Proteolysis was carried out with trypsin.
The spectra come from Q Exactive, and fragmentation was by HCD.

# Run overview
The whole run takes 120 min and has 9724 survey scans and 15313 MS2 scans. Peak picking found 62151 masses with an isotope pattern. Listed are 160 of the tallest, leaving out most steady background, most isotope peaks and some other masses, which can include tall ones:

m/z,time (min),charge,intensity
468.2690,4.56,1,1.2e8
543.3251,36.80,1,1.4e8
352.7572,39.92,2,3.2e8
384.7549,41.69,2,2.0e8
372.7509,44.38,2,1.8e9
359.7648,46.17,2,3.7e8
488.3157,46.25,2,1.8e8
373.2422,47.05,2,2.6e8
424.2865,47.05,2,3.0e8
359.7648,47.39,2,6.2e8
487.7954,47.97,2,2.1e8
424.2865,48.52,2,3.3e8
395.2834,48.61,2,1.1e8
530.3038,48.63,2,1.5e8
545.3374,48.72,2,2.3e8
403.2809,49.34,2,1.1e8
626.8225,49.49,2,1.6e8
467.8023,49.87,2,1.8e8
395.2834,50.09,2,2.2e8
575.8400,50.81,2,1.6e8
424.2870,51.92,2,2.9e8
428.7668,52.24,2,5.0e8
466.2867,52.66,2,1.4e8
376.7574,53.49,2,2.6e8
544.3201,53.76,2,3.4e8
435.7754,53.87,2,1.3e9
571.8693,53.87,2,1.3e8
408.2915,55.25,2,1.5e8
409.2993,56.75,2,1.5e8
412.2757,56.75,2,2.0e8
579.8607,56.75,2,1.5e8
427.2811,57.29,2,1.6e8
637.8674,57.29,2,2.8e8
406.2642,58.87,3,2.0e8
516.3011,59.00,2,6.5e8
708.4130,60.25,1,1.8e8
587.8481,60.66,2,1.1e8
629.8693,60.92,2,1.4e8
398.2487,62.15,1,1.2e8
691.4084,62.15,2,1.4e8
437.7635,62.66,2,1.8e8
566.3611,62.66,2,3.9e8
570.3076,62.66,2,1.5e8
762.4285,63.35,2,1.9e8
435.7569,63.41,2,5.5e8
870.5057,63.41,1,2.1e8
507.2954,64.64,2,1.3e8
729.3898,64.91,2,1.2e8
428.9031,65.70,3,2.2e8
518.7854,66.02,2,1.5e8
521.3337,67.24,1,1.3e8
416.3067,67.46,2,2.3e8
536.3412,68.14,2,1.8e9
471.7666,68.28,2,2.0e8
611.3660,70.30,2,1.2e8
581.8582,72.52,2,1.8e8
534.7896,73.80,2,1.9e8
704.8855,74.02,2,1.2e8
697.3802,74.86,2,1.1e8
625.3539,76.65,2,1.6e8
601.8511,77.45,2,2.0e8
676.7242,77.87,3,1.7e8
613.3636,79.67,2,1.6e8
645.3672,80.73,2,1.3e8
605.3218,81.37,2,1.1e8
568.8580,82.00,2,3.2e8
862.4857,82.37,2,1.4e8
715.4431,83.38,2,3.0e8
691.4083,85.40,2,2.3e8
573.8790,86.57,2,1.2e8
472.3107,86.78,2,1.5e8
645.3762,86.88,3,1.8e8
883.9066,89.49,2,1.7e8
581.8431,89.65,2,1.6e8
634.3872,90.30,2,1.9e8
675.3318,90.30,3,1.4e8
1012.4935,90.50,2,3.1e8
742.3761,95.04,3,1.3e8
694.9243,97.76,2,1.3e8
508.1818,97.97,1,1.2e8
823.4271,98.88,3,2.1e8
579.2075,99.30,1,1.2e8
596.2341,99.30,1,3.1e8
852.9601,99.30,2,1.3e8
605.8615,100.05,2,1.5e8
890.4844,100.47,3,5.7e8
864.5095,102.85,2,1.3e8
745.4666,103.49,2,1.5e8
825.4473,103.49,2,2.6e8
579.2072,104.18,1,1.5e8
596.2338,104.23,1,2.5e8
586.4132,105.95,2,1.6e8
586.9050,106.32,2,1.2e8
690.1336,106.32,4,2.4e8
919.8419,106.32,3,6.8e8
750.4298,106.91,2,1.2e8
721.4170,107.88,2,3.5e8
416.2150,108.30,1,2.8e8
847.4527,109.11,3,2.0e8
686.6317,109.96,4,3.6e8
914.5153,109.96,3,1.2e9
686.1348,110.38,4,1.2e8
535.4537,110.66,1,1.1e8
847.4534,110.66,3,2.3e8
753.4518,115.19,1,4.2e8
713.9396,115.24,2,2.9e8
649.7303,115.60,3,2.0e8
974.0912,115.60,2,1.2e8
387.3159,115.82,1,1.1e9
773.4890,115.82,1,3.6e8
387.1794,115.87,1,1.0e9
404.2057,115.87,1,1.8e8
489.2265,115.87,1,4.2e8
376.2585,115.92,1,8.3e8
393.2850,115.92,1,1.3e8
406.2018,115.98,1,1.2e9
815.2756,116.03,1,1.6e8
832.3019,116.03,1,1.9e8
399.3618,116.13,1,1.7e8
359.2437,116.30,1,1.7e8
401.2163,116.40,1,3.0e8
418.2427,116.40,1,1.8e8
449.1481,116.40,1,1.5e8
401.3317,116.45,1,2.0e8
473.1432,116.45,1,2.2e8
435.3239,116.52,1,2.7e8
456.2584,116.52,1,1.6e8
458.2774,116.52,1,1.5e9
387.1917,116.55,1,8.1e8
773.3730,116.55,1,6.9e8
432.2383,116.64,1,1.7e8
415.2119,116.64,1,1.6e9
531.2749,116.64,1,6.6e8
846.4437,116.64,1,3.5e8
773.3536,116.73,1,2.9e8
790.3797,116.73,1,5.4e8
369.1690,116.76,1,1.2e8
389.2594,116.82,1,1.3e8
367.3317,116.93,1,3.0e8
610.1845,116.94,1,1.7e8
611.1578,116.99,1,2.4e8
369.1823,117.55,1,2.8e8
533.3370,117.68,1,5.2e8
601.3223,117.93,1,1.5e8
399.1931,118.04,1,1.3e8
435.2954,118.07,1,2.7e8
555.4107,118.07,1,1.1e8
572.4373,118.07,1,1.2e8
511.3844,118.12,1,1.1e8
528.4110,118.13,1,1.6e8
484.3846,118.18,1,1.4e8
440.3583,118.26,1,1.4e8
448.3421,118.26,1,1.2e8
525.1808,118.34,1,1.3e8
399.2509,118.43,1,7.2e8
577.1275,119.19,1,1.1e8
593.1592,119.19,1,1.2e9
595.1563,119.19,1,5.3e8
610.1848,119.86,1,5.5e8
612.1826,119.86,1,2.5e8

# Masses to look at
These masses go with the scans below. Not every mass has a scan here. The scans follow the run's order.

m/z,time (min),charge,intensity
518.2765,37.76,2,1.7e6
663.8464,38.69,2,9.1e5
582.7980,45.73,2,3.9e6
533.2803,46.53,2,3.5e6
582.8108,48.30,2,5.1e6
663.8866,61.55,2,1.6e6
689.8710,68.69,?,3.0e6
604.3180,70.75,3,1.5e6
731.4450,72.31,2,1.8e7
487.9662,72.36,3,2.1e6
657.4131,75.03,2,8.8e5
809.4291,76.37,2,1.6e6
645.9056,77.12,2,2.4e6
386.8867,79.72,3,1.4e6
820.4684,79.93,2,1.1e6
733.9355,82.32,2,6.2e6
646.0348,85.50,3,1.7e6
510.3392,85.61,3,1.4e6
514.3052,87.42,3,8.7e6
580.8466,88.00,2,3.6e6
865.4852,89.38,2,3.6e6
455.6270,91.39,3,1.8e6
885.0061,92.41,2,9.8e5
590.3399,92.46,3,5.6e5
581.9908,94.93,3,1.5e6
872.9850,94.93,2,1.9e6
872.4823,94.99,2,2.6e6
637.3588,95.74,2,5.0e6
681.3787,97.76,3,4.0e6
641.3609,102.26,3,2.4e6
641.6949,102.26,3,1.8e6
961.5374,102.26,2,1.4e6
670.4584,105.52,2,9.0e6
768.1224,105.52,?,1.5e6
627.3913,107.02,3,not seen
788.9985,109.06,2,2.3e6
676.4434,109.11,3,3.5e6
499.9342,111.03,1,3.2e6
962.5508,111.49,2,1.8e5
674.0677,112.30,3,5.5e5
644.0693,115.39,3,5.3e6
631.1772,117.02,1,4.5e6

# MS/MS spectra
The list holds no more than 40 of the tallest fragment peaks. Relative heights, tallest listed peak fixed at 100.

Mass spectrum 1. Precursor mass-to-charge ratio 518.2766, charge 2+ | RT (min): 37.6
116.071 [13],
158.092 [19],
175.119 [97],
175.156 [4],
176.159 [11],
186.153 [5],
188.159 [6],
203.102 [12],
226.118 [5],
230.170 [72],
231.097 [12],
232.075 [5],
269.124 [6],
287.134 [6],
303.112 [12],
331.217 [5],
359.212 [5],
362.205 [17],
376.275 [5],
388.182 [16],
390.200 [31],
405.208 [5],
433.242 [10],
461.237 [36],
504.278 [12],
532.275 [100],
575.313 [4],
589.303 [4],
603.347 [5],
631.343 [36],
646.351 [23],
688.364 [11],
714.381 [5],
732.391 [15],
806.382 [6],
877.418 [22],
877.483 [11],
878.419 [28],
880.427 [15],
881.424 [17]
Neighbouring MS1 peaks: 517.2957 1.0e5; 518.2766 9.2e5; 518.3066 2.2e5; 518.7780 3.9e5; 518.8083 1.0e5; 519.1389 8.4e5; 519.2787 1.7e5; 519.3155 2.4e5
Marked peaks: 158.09 y1-NH3; 175.12 y1; 203.10 TE-CO internal; 230.17 tag ion; 231.10 TE internal; 287.13 y2-NH3; 362.21 a1; 388.18 y3-NH3; 390.20 b1; 405.21 y3; 433.24 a2; 461.24 b2; 504.28 y4; 532.28 b3; 575.31 y5; 603.35 a4; 631.34 b4; 646.35 y6; 714.38 b5-H2O; 732.39 b5
Potential peptides: {"[TMT6plex]-C[Carbamidomethyl]AAVTER": "99%"}

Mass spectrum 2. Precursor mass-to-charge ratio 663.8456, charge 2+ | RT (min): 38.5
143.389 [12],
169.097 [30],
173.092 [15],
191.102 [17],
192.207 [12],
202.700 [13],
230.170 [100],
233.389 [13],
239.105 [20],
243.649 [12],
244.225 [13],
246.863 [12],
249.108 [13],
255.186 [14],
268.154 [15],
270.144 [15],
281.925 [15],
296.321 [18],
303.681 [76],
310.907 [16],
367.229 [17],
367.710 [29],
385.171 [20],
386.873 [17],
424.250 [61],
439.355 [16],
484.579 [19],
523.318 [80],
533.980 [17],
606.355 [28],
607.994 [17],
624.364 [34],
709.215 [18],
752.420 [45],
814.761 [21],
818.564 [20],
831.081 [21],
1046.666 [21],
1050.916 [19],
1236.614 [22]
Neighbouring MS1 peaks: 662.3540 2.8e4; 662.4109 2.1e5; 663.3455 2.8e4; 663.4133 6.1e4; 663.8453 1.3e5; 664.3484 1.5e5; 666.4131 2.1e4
Marked peaks: 230.17 tag ion; 367.23 b1; 367.71 b5-H2O++; 424.25 b2; 523.32 b3; 606.36 b4-H2O; 624.36 b4; 752.42 b5
Potential peptides: {"[TMT6plex]-HGVTQPAAETS": "40%", "other": "60%"}

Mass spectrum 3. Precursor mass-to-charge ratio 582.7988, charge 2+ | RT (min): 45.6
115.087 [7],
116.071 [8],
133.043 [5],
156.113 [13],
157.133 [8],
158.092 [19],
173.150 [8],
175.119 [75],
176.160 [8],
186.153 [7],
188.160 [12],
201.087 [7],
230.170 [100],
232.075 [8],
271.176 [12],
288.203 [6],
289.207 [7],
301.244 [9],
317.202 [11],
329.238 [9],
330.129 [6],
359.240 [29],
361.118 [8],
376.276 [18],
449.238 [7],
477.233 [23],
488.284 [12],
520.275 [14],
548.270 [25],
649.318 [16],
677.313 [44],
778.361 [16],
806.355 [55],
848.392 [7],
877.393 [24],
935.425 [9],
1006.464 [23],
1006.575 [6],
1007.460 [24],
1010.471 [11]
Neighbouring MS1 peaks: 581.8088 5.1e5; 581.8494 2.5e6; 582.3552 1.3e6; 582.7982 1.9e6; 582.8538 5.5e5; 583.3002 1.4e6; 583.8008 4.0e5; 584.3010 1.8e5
Marked peaks: 133.04 immonium C(cam); 158.09 y1-NH3; 175.12 y1; 201.09 AE internal; 230.17 tag ion; 232.08 C[Carbamidomethyl]A internal; 271.18 y2-NH3; 288.20 y2; 289.21 a1; 317.20 b1; 330.13 AEE internal; 359.24 y3; 361.12 C[Carbamidomethyl]AE internal; 449.24 a2; 477.23 b2; 488.28 y4; 520.28 a3; 548.27 b3; 649.32 a4; 677.31 b4; 778.36 a5; 806.36 b5; 848.39 y7; 877.39 b6
Potential peptides: {"[TMT6plex]-SC[Carbamidomethyl]AEEALR": "99%"}

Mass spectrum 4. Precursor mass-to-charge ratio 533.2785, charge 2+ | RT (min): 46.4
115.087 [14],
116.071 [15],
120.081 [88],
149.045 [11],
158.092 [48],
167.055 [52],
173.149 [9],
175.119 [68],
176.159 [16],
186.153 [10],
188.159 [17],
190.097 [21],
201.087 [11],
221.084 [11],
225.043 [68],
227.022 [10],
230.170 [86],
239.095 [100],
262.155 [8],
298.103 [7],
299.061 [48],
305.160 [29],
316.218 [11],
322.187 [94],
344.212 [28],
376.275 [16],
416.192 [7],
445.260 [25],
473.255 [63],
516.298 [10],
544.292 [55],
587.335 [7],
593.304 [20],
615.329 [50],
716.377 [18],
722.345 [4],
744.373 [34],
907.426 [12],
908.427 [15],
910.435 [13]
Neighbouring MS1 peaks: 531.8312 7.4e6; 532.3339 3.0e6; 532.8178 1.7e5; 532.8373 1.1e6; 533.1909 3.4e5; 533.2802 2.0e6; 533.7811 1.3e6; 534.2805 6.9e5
Marked peaks: 120.08 immonium F; 158.09 y1-NH3; 175.12 y1; 201.09 EA internal; 230.17 tag ion; 305.16 y2-NH3; 316.22 a1; 322.19 y2; 344.21 b1; 445.26 a2; 473.26 b2; 516.30 a3; 544.29 b3; 587.34 a4; 593.30 y5; 615.33 b4; 716.38 a5; 722.35 y6; 744.37 b5
Potential peptides: {"[TMT6plex]-NEAAEFR": "99%"}

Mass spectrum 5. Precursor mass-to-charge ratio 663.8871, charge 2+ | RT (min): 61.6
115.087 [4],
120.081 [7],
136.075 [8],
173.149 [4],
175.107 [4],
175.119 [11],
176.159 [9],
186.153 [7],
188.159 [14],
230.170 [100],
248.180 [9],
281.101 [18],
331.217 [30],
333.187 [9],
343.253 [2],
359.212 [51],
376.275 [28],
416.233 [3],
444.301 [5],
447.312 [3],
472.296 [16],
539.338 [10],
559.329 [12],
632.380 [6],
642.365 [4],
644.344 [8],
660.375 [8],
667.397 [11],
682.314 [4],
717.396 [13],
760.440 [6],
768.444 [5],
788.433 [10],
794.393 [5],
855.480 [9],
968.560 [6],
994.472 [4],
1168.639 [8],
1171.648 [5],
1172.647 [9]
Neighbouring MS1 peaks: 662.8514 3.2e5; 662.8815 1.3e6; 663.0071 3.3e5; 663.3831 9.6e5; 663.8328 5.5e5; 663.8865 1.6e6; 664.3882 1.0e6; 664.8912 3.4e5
Marked peaks: 136.08 immonium Y; 230.17 tag ion; 331.22 a1; 359.21 b1; 376.28 y1; 447.31 y2; 559.33 b3; 632.38 a4; 642.37 b4-H2O; 660.38 b4; 667.40 y4; 717.40 b5; 768.44 y5; 968.56 y7
Potential peptides: {"[TMT6plex]-ESLTGYAK[TMT6plex]": "70%", "[TMT6plex]-ELSTGYAK[TMT6plex]": "15%", "other": "15%"}
The order of two neighbouring residues is in doubt.

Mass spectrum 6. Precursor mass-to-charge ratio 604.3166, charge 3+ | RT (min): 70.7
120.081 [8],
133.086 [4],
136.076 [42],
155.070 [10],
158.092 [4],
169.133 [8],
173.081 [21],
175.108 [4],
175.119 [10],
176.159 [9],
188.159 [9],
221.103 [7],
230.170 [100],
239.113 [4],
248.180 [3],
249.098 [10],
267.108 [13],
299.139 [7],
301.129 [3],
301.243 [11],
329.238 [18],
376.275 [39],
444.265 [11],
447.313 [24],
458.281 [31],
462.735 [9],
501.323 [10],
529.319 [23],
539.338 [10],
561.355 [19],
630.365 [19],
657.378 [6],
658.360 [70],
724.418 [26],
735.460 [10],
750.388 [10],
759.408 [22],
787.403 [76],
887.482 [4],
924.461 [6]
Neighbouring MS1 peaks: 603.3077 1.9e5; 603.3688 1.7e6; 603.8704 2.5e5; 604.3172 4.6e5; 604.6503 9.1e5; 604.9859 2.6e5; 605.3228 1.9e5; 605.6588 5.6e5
Marked peaks: 136.08 immonium Y; 230.17 tag ion; 239.11 EH-CO internal; 249.10 EH-H2O internal; 267.11 EH internal; 301.13 HY internal; 301.24 a1; 329.24 b1; 376.28 y1; 447.31 y2; 458.28 b2; 462.74 b6++; 501.32 a3; 529.32 b3; 561.36 y3; 630.37 a4; 658.36 b4; 724.42 y4; 759.41 a5; 787.40 b5; 887.48 y5; 924.46 b6
Potential peptides: {"[TMT6plex]-VEAEEHYYNAK[TMT6plex]": "99%"}

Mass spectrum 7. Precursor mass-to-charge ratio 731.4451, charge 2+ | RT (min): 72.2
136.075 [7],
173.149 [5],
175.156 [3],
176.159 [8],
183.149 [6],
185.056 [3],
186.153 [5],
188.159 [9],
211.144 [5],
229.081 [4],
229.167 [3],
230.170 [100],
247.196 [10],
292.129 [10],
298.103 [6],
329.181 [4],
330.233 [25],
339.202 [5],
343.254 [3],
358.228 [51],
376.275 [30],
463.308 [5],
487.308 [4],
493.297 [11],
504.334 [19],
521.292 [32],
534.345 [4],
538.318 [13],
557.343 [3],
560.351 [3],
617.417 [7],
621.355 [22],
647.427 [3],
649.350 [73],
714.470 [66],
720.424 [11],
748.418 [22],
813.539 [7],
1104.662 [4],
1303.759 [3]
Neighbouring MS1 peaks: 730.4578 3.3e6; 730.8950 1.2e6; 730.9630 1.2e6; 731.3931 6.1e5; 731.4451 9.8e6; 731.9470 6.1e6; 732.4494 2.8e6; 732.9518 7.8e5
Marked peaks: 136.08 immonium Y; 183.15 PL-CO internal; 211.14 PL internal; 230.17 tag ion; 292.13 YQ internal; 330.23 a1; 339.20 PLQ internal; 358.23 b1; 376.28 y1; 487.31 y2-NH3; 493.30 a2; 504.33 y2; 521.29 b2; 617.42 y3; 621.36 a3; 649.35 b3; 714.47 y4; 720.42 a4; 748.42 b4; 813.54 y5; 1104.66 y7
Potential peptides: {"[TMT6plex]-QYQVPLQK[TMT6plex]": "99%"}

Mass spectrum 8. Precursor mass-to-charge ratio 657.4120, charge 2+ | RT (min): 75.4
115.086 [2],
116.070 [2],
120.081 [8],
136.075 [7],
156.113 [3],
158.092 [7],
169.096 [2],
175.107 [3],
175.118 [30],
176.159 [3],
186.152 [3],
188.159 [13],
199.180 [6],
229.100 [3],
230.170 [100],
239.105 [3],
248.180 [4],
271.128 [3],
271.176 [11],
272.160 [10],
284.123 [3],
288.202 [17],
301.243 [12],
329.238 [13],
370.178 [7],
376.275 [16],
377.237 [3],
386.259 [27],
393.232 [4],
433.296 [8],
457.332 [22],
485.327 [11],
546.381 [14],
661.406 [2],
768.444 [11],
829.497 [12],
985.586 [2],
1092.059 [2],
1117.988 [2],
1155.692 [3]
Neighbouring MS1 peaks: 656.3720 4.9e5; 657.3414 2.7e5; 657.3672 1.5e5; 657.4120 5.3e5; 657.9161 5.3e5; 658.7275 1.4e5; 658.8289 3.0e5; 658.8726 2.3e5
Marked peaks: 230.17 tag ion; 284.12 PAD internal; 301.24 a1; 329.24 b1; 376.28 y1; 386.26 b2; 433.30 y2; 457.33 a3; 485.33 b3; 546.38 y3; 661.41 y4; 768.44 b6; 829.50 y6; 985.59 y8
Potential peptides: {"[TMT6plex]-VGVPADIGK[TMT6plex]": "99%"}

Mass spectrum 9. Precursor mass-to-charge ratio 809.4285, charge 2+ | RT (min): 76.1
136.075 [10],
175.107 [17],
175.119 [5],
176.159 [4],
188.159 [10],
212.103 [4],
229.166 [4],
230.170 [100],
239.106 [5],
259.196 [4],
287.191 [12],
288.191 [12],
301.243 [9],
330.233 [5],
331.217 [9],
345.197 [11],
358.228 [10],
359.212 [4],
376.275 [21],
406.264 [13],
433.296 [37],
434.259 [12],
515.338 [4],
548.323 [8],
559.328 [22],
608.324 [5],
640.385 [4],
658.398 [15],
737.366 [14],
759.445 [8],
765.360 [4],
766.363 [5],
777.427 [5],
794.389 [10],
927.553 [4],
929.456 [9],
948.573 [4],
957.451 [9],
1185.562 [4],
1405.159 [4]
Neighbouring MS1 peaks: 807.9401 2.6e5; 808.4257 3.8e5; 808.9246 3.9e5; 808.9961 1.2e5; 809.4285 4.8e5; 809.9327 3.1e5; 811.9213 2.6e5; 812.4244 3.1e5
Marked peaks: 136.08 immonium Y; 230.17 tag ion; 259.20 a1; 287.19 b1; 376.28 y1; 406.26 a2; 433.30 y2; 434.26 b2; 548.32 y3; 608.32 b4; 737.37 b5; 794.39 b6; 929.46 a7; 957.45 b7; 1185.56 b9
Potential peptides: {"[TMT6plex]-GFSSEGYIDGK[TMT6plex]": "99%"}

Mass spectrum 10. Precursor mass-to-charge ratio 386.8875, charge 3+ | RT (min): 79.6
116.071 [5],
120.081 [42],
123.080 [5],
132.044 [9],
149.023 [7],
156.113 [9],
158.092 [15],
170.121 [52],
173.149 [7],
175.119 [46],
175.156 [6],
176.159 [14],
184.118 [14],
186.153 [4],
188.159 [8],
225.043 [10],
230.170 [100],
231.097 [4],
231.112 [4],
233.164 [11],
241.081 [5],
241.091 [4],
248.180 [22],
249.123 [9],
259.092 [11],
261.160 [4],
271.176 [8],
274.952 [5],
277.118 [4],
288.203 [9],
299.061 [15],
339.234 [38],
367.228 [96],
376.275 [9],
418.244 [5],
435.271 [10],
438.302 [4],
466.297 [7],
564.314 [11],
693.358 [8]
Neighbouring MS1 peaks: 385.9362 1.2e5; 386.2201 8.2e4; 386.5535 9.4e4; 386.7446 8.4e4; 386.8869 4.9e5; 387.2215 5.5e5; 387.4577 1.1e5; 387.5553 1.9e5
Marked peaks: 120.08 immonium F; 158.09 y1-NH3; 175.12 y1; 184.12 b1++; 230.17 tag ion; 231.10 EE-CO internal; 233.16 FL-CO internal; 241.08 EE-H2O internal; 249.12 EF-CO internal; 259.09 EE internal; 261.16 FL internal; 271.18 y2-NH3; 277.12 EF internal; 288.20 y2; 339.23 a1; 367.23 b1; 418.24 y3-NH3; 435.27 y3; 438.30 a2; 466.30 b2; 564.31 y4; 693.36 y5
Potential peptides: {"[TMT6plex]-HVEEFLR": "99%"}

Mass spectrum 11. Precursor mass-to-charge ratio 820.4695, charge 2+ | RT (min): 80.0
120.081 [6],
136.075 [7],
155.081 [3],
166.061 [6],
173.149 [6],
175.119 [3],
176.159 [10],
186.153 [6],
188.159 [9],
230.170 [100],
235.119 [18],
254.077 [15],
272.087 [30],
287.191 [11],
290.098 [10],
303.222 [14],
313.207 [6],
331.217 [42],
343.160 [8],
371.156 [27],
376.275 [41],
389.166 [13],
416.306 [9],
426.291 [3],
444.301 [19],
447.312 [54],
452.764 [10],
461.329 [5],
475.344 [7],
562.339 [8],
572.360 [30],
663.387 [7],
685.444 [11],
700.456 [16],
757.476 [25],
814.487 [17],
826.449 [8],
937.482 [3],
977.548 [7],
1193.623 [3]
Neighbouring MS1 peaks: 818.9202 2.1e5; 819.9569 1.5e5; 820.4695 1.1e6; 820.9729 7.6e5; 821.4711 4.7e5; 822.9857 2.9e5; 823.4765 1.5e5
Marked peaks: 136.08 immonium Y; 230.17 tag ion; 303.22 a1; 331.22 b1; 376.28 y1; 416.31 a2; 426.29 b2-H2O; 444.30 b2; 447.31 y2; 562.34 y3; 572.36 b3; 663.39 y4; 685.44 b4; 814.49 b5; 826.45 y5; 937.48 y6-H2O; 977.55 b6; 1193.62 b8
Potential peptides: {"[TMT6plex]-TIQLEYTDAK[TMT6plex]": "99%"}

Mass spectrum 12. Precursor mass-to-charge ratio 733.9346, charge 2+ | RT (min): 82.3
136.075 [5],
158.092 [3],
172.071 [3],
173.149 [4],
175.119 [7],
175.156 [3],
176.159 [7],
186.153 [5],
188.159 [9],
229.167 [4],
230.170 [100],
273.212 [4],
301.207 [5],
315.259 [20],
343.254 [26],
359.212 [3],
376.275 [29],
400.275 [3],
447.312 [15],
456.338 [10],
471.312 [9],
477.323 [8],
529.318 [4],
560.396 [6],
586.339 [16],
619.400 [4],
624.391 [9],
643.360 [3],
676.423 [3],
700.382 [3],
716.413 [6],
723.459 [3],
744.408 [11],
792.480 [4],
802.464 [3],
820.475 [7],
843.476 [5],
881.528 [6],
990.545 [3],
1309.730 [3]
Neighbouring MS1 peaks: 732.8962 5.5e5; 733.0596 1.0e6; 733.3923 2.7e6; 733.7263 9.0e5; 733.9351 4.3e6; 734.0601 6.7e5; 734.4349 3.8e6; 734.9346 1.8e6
Marked peaks: 230.17 tag ion; 315.26 a1; 343.25 b1; 376.28 y1; 471.31 b2; 586.34 b3; 619.40 y3-NH3; 643.36 b4; 716.41 a5; 723.46 y4; 744.41 b5; 881.53 y6
Potential peptides: {"[TMT6plex]-LQDGTSFIK[TMT6plex]": "99%"}

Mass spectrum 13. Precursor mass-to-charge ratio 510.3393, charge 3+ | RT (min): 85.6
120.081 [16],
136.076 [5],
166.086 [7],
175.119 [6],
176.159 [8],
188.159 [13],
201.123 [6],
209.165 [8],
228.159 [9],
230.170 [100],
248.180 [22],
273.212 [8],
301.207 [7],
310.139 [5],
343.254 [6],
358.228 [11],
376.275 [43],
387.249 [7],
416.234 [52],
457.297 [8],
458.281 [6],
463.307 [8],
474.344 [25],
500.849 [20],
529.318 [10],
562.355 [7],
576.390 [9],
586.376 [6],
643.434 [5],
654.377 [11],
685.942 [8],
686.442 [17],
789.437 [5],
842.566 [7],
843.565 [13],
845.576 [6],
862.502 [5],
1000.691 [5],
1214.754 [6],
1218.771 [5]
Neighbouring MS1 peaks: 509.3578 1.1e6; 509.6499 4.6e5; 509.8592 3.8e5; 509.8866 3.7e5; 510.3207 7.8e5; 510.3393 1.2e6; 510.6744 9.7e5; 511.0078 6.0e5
Marked peaks: 230.17 tag ion; 273.21 a1; 301.21 b1; 376.28 y1; 416.23 b2; 500.85 y5++; 529.32 b3; 1000.69 y5
Potential peptides: {"[TMT6plex]-ADLPGLK[TMT6plex]K[TMT6plex]": "95%"}

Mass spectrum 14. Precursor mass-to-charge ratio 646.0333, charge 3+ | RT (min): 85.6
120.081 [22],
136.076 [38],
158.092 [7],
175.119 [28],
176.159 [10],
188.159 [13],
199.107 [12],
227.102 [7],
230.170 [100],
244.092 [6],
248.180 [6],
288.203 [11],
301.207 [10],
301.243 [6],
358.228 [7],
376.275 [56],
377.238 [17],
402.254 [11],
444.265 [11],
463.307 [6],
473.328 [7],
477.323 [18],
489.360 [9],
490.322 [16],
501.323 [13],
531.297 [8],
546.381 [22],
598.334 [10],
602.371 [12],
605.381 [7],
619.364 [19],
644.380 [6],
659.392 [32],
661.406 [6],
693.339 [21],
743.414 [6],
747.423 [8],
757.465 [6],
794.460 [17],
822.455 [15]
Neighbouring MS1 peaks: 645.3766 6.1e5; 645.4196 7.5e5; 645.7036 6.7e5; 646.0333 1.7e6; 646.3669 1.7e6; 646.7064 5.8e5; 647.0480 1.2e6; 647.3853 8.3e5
Marked peaks: 136.08 immonium Y; 230.17 tag ion; 301.21 b1; 376.28 y1; 402.25 b2; 473.33 a3; 489.36 y2; 501.32 b3; 546.38 y3; 602.37 b4; 644.38 y4-NH3; 659.39 b5; 661.41 y4; 794.46 a6; 822.46 b6
Potential peptides: {"[TMT6plex]-ATVTGYLPENDGLK[TMT6plex]": "99%"}

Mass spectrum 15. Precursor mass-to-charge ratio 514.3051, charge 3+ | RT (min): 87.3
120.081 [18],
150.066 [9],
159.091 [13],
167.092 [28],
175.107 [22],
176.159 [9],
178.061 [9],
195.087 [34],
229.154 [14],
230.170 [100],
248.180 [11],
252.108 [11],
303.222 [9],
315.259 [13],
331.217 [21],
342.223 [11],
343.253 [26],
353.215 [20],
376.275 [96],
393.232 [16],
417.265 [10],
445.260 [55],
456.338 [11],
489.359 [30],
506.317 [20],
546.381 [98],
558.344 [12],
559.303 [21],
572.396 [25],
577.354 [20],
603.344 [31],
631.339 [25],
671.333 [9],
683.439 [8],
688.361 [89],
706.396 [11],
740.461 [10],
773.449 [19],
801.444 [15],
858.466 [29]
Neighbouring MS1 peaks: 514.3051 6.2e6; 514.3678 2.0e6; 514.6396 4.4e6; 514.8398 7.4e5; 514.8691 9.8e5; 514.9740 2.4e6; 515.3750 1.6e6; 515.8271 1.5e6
Marked peaks: 159.09 immonium W; 167.09 GH-CO internal; 195.09 GH internal; 230.17 tag ion; 252.11 GHG internal; 303.22 a1; 331.22 b1; 342.22 y4++; 376.28 y1; 417.27 a2; 445.26 b2; 489.36 y2; 546.38 y3; 603.34 a3; 631.34 b3; 671.33 b4-NH3; 683.44 y4; 688.36 b4; 740.46 y5; 773.45 a5; 801.44 b5; 858.47 b6
Potential peptides: {"[TMT6plex]-TNWGIGHGIK[TMT6plex]": "99%"}

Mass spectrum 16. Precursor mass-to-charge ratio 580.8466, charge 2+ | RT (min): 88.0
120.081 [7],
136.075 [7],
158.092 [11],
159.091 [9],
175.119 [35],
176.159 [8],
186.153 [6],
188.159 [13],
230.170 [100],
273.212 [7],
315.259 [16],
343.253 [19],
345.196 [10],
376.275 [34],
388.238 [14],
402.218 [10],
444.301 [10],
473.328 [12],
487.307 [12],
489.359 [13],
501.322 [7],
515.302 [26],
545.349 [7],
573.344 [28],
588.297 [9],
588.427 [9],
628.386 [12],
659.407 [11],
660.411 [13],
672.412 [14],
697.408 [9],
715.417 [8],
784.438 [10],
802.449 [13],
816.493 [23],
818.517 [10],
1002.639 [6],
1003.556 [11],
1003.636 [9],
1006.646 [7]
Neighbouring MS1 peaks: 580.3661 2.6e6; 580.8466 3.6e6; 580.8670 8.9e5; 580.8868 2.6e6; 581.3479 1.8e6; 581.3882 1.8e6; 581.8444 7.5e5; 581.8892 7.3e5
Marked peaks: 158.09 y1-NH3; 175.12 y1; 230.17 tag ion; 345.20 b1; 402.22 b2; 487.31 a3; 515.30 b3; 628.39 b4; 697.41 b5-H2O; 715.42 b5; 784.44 b6-H2O; 802.45 b6; 816.49 y8
Potential peptides: {"[TMT6plex]-DGILSSLAR": "99%"}

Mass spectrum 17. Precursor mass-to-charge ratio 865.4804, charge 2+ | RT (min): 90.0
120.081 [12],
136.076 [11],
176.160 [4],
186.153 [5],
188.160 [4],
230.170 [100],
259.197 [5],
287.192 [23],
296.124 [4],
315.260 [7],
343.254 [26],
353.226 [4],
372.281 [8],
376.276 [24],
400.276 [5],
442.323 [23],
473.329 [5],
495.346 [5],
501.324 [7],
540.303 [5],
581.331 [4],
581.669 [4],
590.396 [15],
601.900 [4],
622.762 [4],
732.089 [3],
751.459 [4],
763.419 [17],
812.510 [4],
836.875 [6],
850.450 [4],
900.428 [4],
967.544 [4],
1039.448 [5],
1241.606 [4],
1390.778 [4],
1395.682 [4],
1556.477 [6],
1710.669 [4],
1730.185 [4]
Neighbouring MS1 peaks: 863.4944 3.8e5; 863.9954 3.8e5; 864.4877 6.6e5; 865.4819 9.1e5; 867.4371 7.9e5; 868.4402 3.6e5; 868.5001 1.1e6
Marked peaks: 120.08 immonium F; 136.08 immonium Y; 230.17 tag ion; 259.20 a1; 287.19 b1; 372.28 a2; 376.28 y1; 400.28 b2; 473.33 a3; 501.32 b3; 763.42 b5; 850.45 b6; 967.54 y7; 1241.61 b10
Potential peptides: {"[TMT6plex]-GLTFDSGGYNIK[TMT6plex]": "90%"}

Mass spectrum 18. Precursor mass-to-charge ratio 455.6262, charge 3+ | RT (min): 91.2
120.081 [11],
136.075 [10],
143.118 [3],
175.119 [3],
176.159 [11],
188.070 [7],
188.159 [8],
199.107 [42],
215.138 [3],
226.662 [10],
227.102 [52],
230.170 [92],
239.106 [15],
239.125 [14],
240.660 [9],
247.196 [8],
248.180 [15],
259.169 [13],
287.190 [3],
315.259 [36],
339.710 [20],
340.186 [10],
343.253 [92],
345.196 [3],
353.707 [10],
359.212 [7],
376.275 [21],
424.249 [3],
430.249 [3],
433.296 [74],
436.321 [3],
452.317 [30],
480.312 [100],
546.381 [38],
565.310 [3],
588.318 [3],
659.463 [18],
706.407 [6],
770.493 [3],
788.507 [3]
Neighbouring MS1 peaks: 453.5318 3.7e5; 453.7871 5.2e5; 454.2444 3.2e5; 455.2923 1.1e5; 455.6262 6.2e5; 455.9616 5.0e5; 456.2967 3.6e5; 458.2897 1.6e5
Marked peaks: 199.11 PE-CO internal; 227.10 PE internal; 230.17 tag ion; 240.66 b2++; 315.26 a1; 340.19 PEL internal; 343.25 b1; 353.71 b4++; 376.28 y1; 433.30 y2; 452.32 a2; 480.31 b2; 546.38 y3; 659.46 y4; 706.41 b4; 770.49 y5-H2O; 788.51 y5
Potential peptides: {"[TMT6plex]-LHPELLGK[TMT6plex]": "99%"}

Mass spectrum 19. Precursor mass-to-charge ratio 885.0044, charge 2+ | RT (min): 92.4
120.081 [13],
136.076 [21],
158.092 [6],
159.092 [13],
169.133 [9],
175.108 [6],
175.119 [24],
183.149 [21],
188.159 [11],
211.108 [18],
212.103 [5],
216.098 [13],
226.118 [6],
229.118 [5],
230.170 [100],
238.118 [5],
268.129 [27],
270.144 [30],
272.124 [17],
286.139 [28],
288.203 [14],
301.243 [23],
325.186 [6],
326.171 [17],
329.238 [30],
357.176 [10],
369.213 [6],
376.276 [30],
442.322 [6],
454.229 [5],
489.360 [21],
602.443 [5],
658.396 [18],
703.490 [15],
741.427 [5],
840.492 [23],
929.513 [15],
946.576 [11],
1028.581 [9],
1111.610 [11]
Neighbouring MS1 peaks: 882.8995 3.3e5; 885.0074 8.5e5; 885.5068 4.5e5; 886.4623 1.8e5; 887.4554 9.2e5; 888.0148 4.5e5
Marked peaks: 158.09 y1-NH3; 175.12 y1; 230.17 tag ion; 272.12 DVG internal; 288.20 y2; 301.24 a1; 325.19 PVQ internal; 329.24 b1; 357.18 VQE internal; 442.32 b2; 454.23 PVQE internal; 658.40 b4; 741.43 y6; 840.49 y7; 929.51 b7; 1028.58 b8; 1111.61 y10
Potential peptides: {"[TMT6plex]-VLTDVGDVPVQEIR": "99%"}

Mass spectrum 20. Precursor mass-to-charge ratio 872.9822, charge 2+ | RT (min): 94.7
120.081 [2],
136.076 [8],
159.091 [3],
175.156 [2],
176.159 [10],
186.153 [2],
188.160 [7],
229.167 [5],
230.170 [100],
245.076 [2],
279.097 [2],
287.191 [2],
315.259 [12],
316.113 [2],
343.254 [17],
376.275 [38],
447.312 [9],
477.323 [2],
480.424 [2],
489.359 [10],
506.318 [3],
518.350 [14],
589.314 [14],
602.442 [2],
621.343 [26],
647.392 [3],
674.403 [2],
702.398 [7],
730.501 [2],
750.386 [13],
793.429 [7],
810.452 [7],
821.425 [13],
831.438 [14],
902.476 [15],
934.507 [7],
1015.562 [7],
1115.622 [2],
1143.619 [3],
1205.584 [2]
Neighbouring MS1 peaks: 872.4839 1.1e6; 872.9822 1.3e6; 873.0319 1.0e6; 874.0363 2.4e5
Marked peaks: 136.08 immonium Y; 230.17 tag ion; 245.08 DE internal; 279.10 YD internal; 315.26 a1; 316.11 DEA internal; 343.25 b1; 376.28 y1; 447.31 y2; 506.32 b2; 518.35 y3; 621.34 b3; 647.39 y4; 750.39 b4; 793.43 y5-NH3; 810.45 y5; 821.43 b5; 934.51 b6
Potential peptides: {"[TMT6plex]-LYDEALYEAAK[TMT6plex] isolated at M+1": "99%"}

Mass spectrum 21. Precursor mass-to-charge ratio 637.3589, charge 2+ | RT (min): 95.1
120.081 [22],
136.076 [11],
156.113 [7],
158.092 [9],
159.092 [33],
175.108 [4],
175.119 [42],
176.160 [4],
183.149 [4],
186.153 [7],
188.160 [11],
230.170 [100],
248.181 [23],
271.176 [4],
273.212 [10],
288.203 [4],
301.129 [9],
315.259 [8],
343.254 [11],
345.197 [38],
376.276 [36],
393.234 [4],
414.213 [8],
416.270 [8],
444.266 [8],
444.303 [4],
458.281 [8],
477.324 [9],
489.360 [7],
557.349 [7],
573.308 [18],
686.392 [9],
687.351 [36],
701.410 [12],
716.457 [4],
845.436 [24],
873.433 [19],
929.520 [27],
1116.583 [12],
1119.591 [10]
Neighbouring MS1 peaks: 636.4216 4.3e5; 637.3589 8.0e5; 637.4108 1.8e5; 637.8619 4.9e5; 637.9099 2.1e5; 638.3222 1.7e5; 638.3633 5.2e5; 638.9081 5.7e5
Marked peaks: 158.09 y1-NH3; 159.09 immonium W; 175.12 y1; 230.17 tag ion; 271.18 y2-NH3; 288.20 y2; 301.13 GGW internal; 345.20 b1; 414.21 GGWL internal; 416.27 a2; 444.27 b2; 573.31 b3; 687.35 b5; 701.41 y6; 845.44 a6; 873.43 b6; 929.52 y8
Potential peptides: {"[TMT6plex]-DVEGGWLLR": "99%"}

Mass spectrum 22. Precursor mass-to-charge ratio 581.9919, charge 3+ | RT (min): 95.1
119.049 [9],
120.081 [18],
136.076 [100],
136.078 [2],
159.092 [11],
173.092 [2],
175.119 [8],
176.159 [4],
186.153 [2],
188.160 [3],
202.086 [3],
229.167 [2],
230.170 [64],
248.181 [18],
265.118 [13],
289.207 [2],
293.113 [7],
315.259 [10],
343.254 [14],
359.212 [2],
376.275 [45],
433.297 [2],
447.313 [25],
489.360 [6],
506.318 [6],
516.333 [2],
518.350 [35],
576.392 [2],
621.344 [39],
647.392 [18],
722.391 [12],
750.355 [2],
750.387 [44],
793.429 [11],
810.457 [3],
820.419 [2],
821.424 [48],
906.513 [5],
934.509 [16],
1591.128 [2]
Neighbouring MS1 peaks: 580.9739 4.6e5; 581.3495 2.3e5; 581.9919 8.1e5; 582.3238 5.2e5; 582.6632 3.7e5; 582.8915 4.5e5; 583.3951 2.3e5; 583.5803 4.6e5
Marked peaks: 136.08 immonium Y; 230.17 tag ion; 265.12 YE-CO internal; 293.11 YE internal; 315.26 a1; 343.25 b1; 376.28 y1; 447.31 y2; 506.32 b2; 518.35 y3; 621.34 b3; 647.39 y4; 722.39 a4; 750.39 b4; 793.43 y5-NH3; 810.46 y5; 821.42 b5; 906.51 y6-NH3; 934.51 b6
Potential peptides: {"[TMT6plex]-LYDEALYEAAK[TMT6plex]": "99%"}

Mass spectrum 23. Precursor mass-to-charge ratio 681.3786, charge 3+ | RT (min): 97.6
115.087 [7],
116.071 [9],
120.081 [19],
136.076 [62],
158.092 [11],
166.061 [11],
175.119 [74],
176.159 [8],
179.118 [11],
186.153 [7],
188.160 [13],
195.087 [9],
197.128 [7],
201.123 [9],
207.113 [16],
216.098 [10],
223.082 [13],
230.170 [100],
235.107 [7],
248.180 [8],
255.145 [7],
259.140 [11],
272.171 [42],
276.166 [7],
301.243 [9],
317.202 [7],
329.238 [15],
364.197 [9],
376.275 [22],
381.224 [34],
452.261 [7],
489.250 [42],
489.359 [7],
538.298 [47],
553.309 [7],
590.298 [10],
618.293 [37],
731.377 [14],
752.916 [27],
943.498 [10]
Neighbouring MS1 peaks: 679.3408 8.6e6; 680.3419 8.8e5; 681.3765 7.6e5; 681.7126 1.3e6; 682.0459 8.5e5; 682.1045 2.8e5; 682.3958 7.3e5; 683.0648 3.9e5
Marked peaks: 136.08 immonium Y; 158.09 y1-NH3; 175.12 y1; 179.12 y3-H2O++; 201.12 SL internal; 230.17 tag ion; 259.14 y2-NH3; 276.17 y2; 317.20 b1; 489.25 b3; 538.30 y4; 590.30 a4; 618.29 b4; 731.38 b5; 752.92 b10++
Potential peptides: {"[TMT6plex]-SGDELTSLK[TMT6plex]DYVTR": "99%"}

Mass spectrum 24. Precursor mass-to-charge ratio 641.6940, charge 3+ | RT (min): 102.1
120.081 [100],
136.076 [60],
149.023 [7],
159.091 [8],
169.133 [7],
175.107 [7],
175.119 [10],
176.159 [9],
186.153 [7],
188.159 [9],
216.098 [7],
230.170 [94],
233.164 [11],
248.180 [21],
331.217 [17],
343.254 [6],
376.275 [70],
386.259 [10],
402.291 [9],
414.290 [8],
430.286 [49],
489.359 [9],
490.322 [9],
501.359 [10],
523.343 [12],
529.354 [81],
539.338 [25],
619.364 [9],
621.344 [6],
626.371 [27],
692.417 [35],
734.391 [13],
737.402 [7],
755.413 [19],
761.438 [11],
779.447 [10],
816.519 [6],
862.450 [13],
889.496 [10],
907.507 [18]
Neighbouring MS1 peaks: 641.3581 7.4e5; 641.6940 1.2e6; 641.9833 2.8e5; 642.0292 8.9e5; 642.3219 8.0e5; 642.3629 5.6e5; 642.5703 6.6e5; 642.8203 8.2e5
Marked peaks: 120.08 immonium F; 136.08 immonium Y; 216.10 SQ internal; 230.17 tag ion; 331.22 b1; 376.28 y1; 402.29 a2; 430.29 b2; 501.36 a3; 529.35 b3; 539.34 y2; 626.37 y3; 692.42 b4; 737.40 y4-H2O; 755.41 y4; 761.44 b5-H2O; 779.45 b5; 889.50 b6-H2O; 907.51 b6
Potential peptides: {"[TMT6plex]-TVVYSQFLESYK[TMT6plex] isolated at M+1": "99%"}

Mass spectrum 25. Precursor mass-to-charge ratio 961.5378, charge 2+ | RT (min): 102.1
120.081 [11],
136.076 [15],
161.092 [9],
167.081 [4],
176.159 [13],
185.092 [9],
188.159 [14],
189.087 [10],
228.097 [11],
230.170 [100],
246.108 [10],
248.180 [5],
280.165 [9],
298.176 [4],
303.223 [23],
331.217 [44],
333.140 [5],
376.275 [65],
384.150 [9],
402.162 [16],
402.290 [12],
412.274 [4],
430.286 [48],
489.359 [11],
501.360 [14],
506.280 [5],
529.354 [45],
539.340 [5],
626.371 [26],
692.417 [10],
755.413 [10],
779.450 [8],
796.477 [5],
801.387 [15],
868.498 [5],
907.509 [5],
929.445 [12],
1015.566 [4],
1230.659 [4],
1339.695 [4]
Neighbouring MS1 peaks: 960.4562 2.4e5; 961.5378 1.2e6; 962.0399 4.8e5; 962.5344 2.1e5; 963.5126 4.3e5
Marked peaks: 120.08 immonium F; 136.08 immonium Y; 230.17 tag ion; 303.22 a1; 331.22 b1; 376.28 y1; 402.29 a2; 412.27 b2-H2O; 430.29 b2; 501.36 a3; 529.35 b3; 539.34 y2; 626.37 y3; 692.42 b4; 755.41 y4; 779.45 b5; 868.50 y5; 907.51 b6; 1015.57 y6; 1230.66 y8
Potential peptides: {"[TMT6plex]-TVVYSQFLESYK[TMT6plex]": "99%"}

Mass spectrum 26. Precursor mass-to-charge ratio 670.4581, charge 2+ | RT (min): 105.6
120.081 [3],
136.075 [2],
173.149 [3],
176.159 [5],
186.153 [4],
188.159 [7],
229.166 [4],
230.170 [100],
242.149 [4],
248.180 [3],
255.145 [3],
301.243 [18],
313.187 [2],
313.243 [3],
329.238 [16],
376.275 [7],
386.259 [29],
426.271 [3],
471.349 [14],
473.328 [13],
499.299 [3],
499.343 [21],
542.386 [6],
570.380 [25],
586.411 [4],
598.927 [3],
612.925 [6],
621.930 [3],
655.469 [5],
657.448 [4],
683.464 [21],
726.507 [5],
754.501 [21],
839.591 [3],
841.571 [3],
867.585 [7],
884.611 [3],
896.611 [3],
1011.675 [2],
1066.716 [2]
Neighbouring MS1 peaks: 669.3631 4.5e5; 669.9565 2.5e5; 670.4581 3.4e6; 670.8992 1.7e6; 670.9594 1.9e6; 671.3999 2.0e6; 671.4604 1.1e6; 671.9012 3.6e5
Marked peaks: 230.17 tag ion; 242.15 GLA internal; 301.24 a1; 329.24 b1; 386.26 b2; 471.35 a3; 473.33 y2; 499.34 b3; 542.39 a4; 570.38 b4; 586.41 y3; 612.93 b8++; 655.47 a5; 657.45 y4; 683.46 b5; 726.51 a6; 754.50 b6; 839.59 a7; 841.57 y6; 867.59 b7; 1011.68 y8
Potential peptides: {"[TMT6plex]-VGLALALK[TMT6plex]P": "50%", "[TMT6plex]-VGIALALK[TMT6plex]P": "50%"}
Mass alone cannot separate the I and L versions.

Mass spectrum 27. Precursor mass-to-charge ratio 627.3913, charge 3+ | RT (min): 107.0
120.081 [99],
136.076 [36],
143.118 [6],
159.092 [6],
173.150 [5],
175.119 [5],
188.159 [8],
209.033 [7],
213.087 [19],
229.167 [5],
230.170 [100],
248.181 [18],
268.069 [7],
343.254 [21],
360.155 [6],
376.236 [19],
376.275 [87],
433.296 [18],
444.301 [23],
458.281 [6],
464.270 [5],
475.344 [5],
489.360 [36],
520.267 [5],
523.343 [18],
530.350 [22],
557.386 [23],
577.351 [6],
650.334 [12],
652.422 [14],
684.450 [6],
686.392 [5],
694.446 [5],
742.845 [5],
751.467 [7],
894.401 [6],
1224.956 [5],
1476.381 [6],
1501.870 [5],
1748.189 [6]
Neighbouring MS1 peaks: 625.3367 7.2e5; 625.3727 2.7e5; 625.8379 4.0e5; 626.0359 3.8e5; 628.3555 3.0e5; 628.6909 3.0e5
Marked peaks: 136.08 immonium Y; 230.17 tag ion; 343.25 b1; 376.24 b5++; 376.28 y1; 444.30 b2; 489.36 y2; 557.39 b3; 652.42 y3; 694.45 b4; 751.47 b5
Potential peptides: {"[TMT6plex]-LTLHGLVQHYIK[TMT6plex]": "95%"}

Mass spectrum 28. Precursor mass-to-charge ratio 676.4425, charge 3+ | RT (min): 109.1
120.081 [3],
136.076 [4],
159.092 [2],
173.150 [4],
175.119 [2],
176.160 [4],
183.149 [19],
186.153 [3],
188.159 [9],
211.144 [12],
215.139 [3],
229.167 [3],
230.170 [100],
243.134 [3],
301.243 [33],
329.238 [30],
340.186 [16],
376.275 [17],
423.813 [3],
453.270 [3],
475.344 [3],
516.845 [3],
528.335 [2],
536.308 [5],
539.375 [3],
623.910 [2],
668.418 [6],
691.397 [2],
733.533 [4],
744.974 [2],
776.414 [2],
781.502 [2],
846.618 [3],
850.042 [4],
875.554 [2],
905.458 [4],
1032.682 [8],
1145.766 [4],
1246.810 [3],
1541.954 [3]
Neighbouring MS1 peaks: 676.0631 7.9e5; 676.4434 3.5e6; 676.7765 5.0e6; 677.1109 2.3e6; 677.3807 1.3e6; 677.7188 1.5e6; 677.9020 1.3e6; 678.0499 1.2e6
Marked peaks: 230.17 tag ion; 301.24 a1; 329.24 b1; 340.19 PIE internal; 376.28 y1; 423.81 y3++; 453.27 PIEI internal; 516.85 y5++; 539.38 b3; 623.91 y7++; 668.42 b4; 733.53 y2; 744.97 y9++; 781.50 b5; 846.62 y3; 850.04 y11++; 1032.68 y5; 1145.77 y6; 1246.81 y7
Potential peptides: {"[TMT6plex]-VPIEITIGELK[TMT6plex]K[TMT6plex]": "99%"}

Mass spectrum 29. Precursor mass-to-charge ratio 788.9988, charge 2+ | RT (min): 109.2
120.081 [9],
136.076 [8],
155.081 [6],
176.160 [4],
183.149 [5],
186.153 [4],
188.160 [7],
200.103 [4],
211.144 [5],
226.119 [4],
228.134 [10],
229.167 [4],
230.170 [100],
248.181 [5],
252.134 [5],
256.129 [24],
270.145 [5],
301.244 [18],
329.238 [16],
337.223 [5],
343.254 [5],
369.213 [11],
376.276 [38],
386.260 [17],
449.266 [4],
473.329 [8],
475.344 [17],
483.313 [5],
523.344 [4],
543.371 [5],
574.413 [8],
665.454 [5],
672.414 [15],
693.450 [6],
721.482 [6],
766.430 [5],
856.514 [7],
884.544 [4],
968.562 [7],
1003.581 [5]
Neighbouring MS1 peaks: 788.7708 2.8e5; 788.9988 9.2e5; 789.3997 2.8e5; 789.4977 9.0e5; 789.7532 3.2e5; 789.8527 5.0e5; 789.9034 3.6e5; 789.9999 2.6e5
Marked peaks: 120.08 immonium F; 136.08 immonium Y; 230.17 tag ion; 252.13 GPP internal; 301.24 a1; 329.24 b1; 376.28 y1; 386.26 b2; 475.34 y2; 483.31 b3; 574.41 y3; 665.45 a5; 693.45 b5; 721.48 y4; 856.51 b6; 884.54 y5; 1003.58 b7
Potential peptides: {"[TMT6plex]-VGPPLYFVVK[TMT6plex]": "99%"}

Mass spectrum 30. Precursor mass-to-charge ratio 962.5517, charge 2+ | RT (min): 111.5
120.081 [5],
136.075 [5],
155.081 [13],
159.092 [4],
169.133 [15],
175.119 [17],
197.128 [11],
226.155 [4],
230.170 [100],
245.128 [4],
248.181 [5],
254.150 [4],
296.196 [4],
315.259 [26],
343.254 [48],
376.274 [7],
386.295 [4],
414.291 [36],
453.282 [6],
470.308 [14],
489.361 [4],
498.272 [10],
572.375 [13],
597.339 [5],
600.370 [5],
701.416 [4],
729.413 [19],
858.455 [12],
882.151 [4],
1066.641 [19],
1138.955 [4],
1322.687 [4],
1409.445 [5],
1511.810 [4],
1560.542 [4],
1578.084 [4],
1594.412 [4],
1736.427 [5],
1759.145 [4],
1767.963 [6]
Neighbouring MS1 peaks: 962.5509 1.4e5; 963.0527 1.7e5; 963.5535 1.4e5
Marked peaks: nothing assigned
Potential peptides: unidentified

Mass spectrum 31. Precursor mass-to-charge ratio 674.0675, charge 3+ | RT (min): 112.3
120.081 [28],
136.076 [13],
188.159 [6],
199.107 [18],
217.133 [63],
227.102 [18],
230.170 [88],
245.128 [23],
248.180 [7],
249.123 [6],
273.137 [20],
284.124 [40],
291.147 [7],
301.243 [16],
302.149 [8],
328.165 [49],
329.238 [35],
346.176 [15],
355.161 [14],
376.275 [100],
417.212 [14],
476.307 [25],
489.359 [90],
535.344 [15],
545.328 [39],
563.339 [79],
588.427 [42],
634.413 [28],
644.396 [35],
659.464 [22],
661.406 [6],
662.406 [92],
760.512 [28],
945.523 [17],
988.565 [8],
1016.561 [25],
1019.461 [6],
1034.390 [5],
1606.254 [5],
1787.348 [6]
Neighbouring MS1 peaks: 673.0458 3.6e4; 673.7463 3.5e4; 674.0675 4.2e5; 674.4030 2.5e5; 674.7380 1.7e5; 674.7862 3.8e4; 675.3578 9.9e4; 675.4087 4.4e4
Marked peaks: 120.08 immonium F; 199.11 PE-CO internal; 217.13 PF-CO internal; 227.10 PE internal; 230.17 tag ion; 245.13 PF internal; 249.12 FT internal; 284.12 PEG internal; 301.24 a1; 328.17 PFT-H2O internal; 329.24 b1; 346.18 PFT internal; 355.16 PEGA internal; 376.28 y1; 417.21 APFT internal; 476.31 b2; 489.36 y2; 535.34 a3; 545.33 b3-H2O; 563.34 b3; 588.43 y3; 634.41 a4; 644.40 b4-H2O; 659.46 y4; 662.41 b4; 760.51 y5; 945.52 b7; 988.57 a8; 1016.56 b8
Potential peptides: {"[TMT6plex]-VFSVPEGAPFTAVLK[TMT6plex]": "99%"}

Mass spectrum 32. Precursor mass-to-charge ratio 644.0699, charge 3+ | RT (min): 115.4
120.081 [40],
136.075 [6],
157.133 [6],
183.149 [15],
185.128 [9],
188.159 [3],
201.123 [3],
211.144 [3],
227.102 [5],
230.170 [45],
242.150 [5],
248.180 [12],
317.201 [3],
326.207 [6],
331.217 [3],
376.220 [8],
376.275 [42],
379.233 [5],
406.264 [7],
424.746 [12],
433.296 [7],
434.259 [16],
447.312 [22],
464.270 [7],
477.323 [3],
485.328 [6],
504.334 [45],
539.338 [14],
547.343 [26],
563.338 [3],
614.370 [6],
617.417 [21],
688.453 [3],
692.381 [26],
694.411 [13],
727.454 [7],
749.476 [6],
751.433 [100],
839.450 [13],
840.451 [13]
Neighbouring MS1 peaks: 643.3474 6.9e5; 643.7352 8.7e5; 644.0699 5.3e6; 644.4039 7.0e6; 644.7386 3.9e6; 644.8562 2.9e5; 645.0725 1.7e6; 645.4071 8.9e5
Marked peaks: 120.08 immonium F; 157.13 IA-CO internal; 183.15 PI-CO internal; 185.13 IA internal; 211.14 PI internal; 230.17 tag ion; 242.15 AIG internal; 376.28 y1; 379.23 PPIA internal; 406.26 a2; 434.26 b2; 447.31 y2; 504.33 y3; 547.34 b3; 617.42 y4; 688.45 y5; 694.41 b4; 751.43 b5
Potential peptides: {"[TMT6plex]-GFIFGPPIALAIGAK[TMT6plex]": "50%", "[TMT6plex]-GFLFGPPIALAIGAK[TMT6plex]": "50%"}
Mass alone cannot separate the I and L versions.

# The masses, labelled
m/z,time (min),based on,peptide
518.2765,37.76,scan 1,[TMT6plex]-C[Carbamidomethyl]AAVTER
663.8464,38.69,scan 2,[TMT6plex]-HGVTQPAAETS (only a guess)
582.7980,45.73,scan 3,[TMT6plex]-SC[Carbamidomethyl]AEEALR
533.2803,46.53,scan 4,[TMT6plex]-NEAAEFR
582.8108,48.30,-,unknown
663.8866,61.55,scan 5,[TMT6plex]-ESLTGYAK[TMT6plex] (uncertain)
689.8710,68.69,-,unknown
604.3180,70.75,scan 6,[TMT6plex]-VEAEEHYYNAK[TMT6plex]
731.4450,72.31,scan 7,[TMT6plex]-QYQVPLQK[TMT6plex]
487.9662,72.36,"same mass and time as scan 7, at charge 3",[TMT6plex]-QYQVPLQK[TMT6plex]
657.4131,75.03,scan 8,[TMT6plex]-VGVPADIGK[TMT6plex]
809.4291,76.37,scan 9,[TMT6plex]-GFSSEGYIDGK[TMT6plex]
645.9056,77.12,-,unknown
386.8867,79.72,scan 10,[TMT6plex]-HVEEFLR
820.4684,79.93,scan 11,[TMT6plex]-TIQLEYTDAK[TMT6plex]
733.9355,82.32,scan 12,[TMT6plex]-LQDGTSFIK[TMT6plex]
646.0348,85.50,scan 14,[TMT6plex]-ATVTGYLPENDGLK[TMT6plex]
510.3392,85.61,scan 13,[TMT6plex]-ADLPGLK[TMT6plex]K[TMT6plex]
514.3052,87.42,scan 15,[TMT6plex]-TNWGIGHGIK[TMT6plex]
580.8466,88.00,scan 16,[TMT6plex]-DGILSSLAR
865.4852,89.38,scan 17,[TMT6plex]-GLTFDSGGYNIK[TMT6plex]
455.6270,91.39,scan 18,[TMT6plex]-LHPELLGK[TMT6plex]
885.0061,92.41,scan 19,[TMT6plex]-VLTDVGDVPVQEIR
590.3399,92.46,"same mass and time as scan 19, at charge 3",[TMT6plex]-VLTDVGDVPVQEIR
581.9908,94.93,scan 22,[TMT6plex]-LYDEALYEAAK[TMT6plex]
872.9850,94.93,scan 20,[TMT6plex]-LYDEALYEAAK[TMT6plex] isolated at M+1
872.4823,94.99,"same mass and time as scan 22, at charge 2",[TMT6plex]-LYDEALYEAAK[TMT6plex]
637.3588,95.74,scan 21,[TMT6plex]-DVEGGWLLR
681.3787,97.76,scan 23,[TMT6plex]-SGDELTSLK[TMT6plex]DYVTR
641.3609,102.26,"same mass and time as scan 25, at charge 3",[TMT6plex]-TVVYSQFLESYK[TMT6plex]
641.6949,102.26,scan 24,[TMT6plex]-TVVYSQFLESYK[TMT6plex] isolated at M+1
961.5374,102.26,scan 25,[TMT6plex]-TVVYSQFLESYK[TMT6plex]
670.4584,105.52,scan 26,[TMT6plex]-VGLALALK[TMT6plex]P (I or L uncertain)
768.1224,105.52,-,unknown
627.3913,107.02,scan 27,[TMT6plex]-LTLHGLVQHYIK[TMT6plex]
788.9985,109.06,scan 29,[TMT6plex]-VGPPLYFVVK[TMT6plex]
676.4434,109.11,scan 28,[TMT6plex]-VPIEITIGELK[TMT6plex]K[TMT6plex]
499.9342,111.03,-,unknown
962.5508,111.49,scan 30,unknown
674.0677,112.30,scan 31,[TMT6plex]-VFSVPEGAPFTAVLK[TMT6plex]
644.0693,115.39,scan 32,[TMT6plex]-GFIFGPPIALAIGAK[TMT6plex] (I or L uncertain)
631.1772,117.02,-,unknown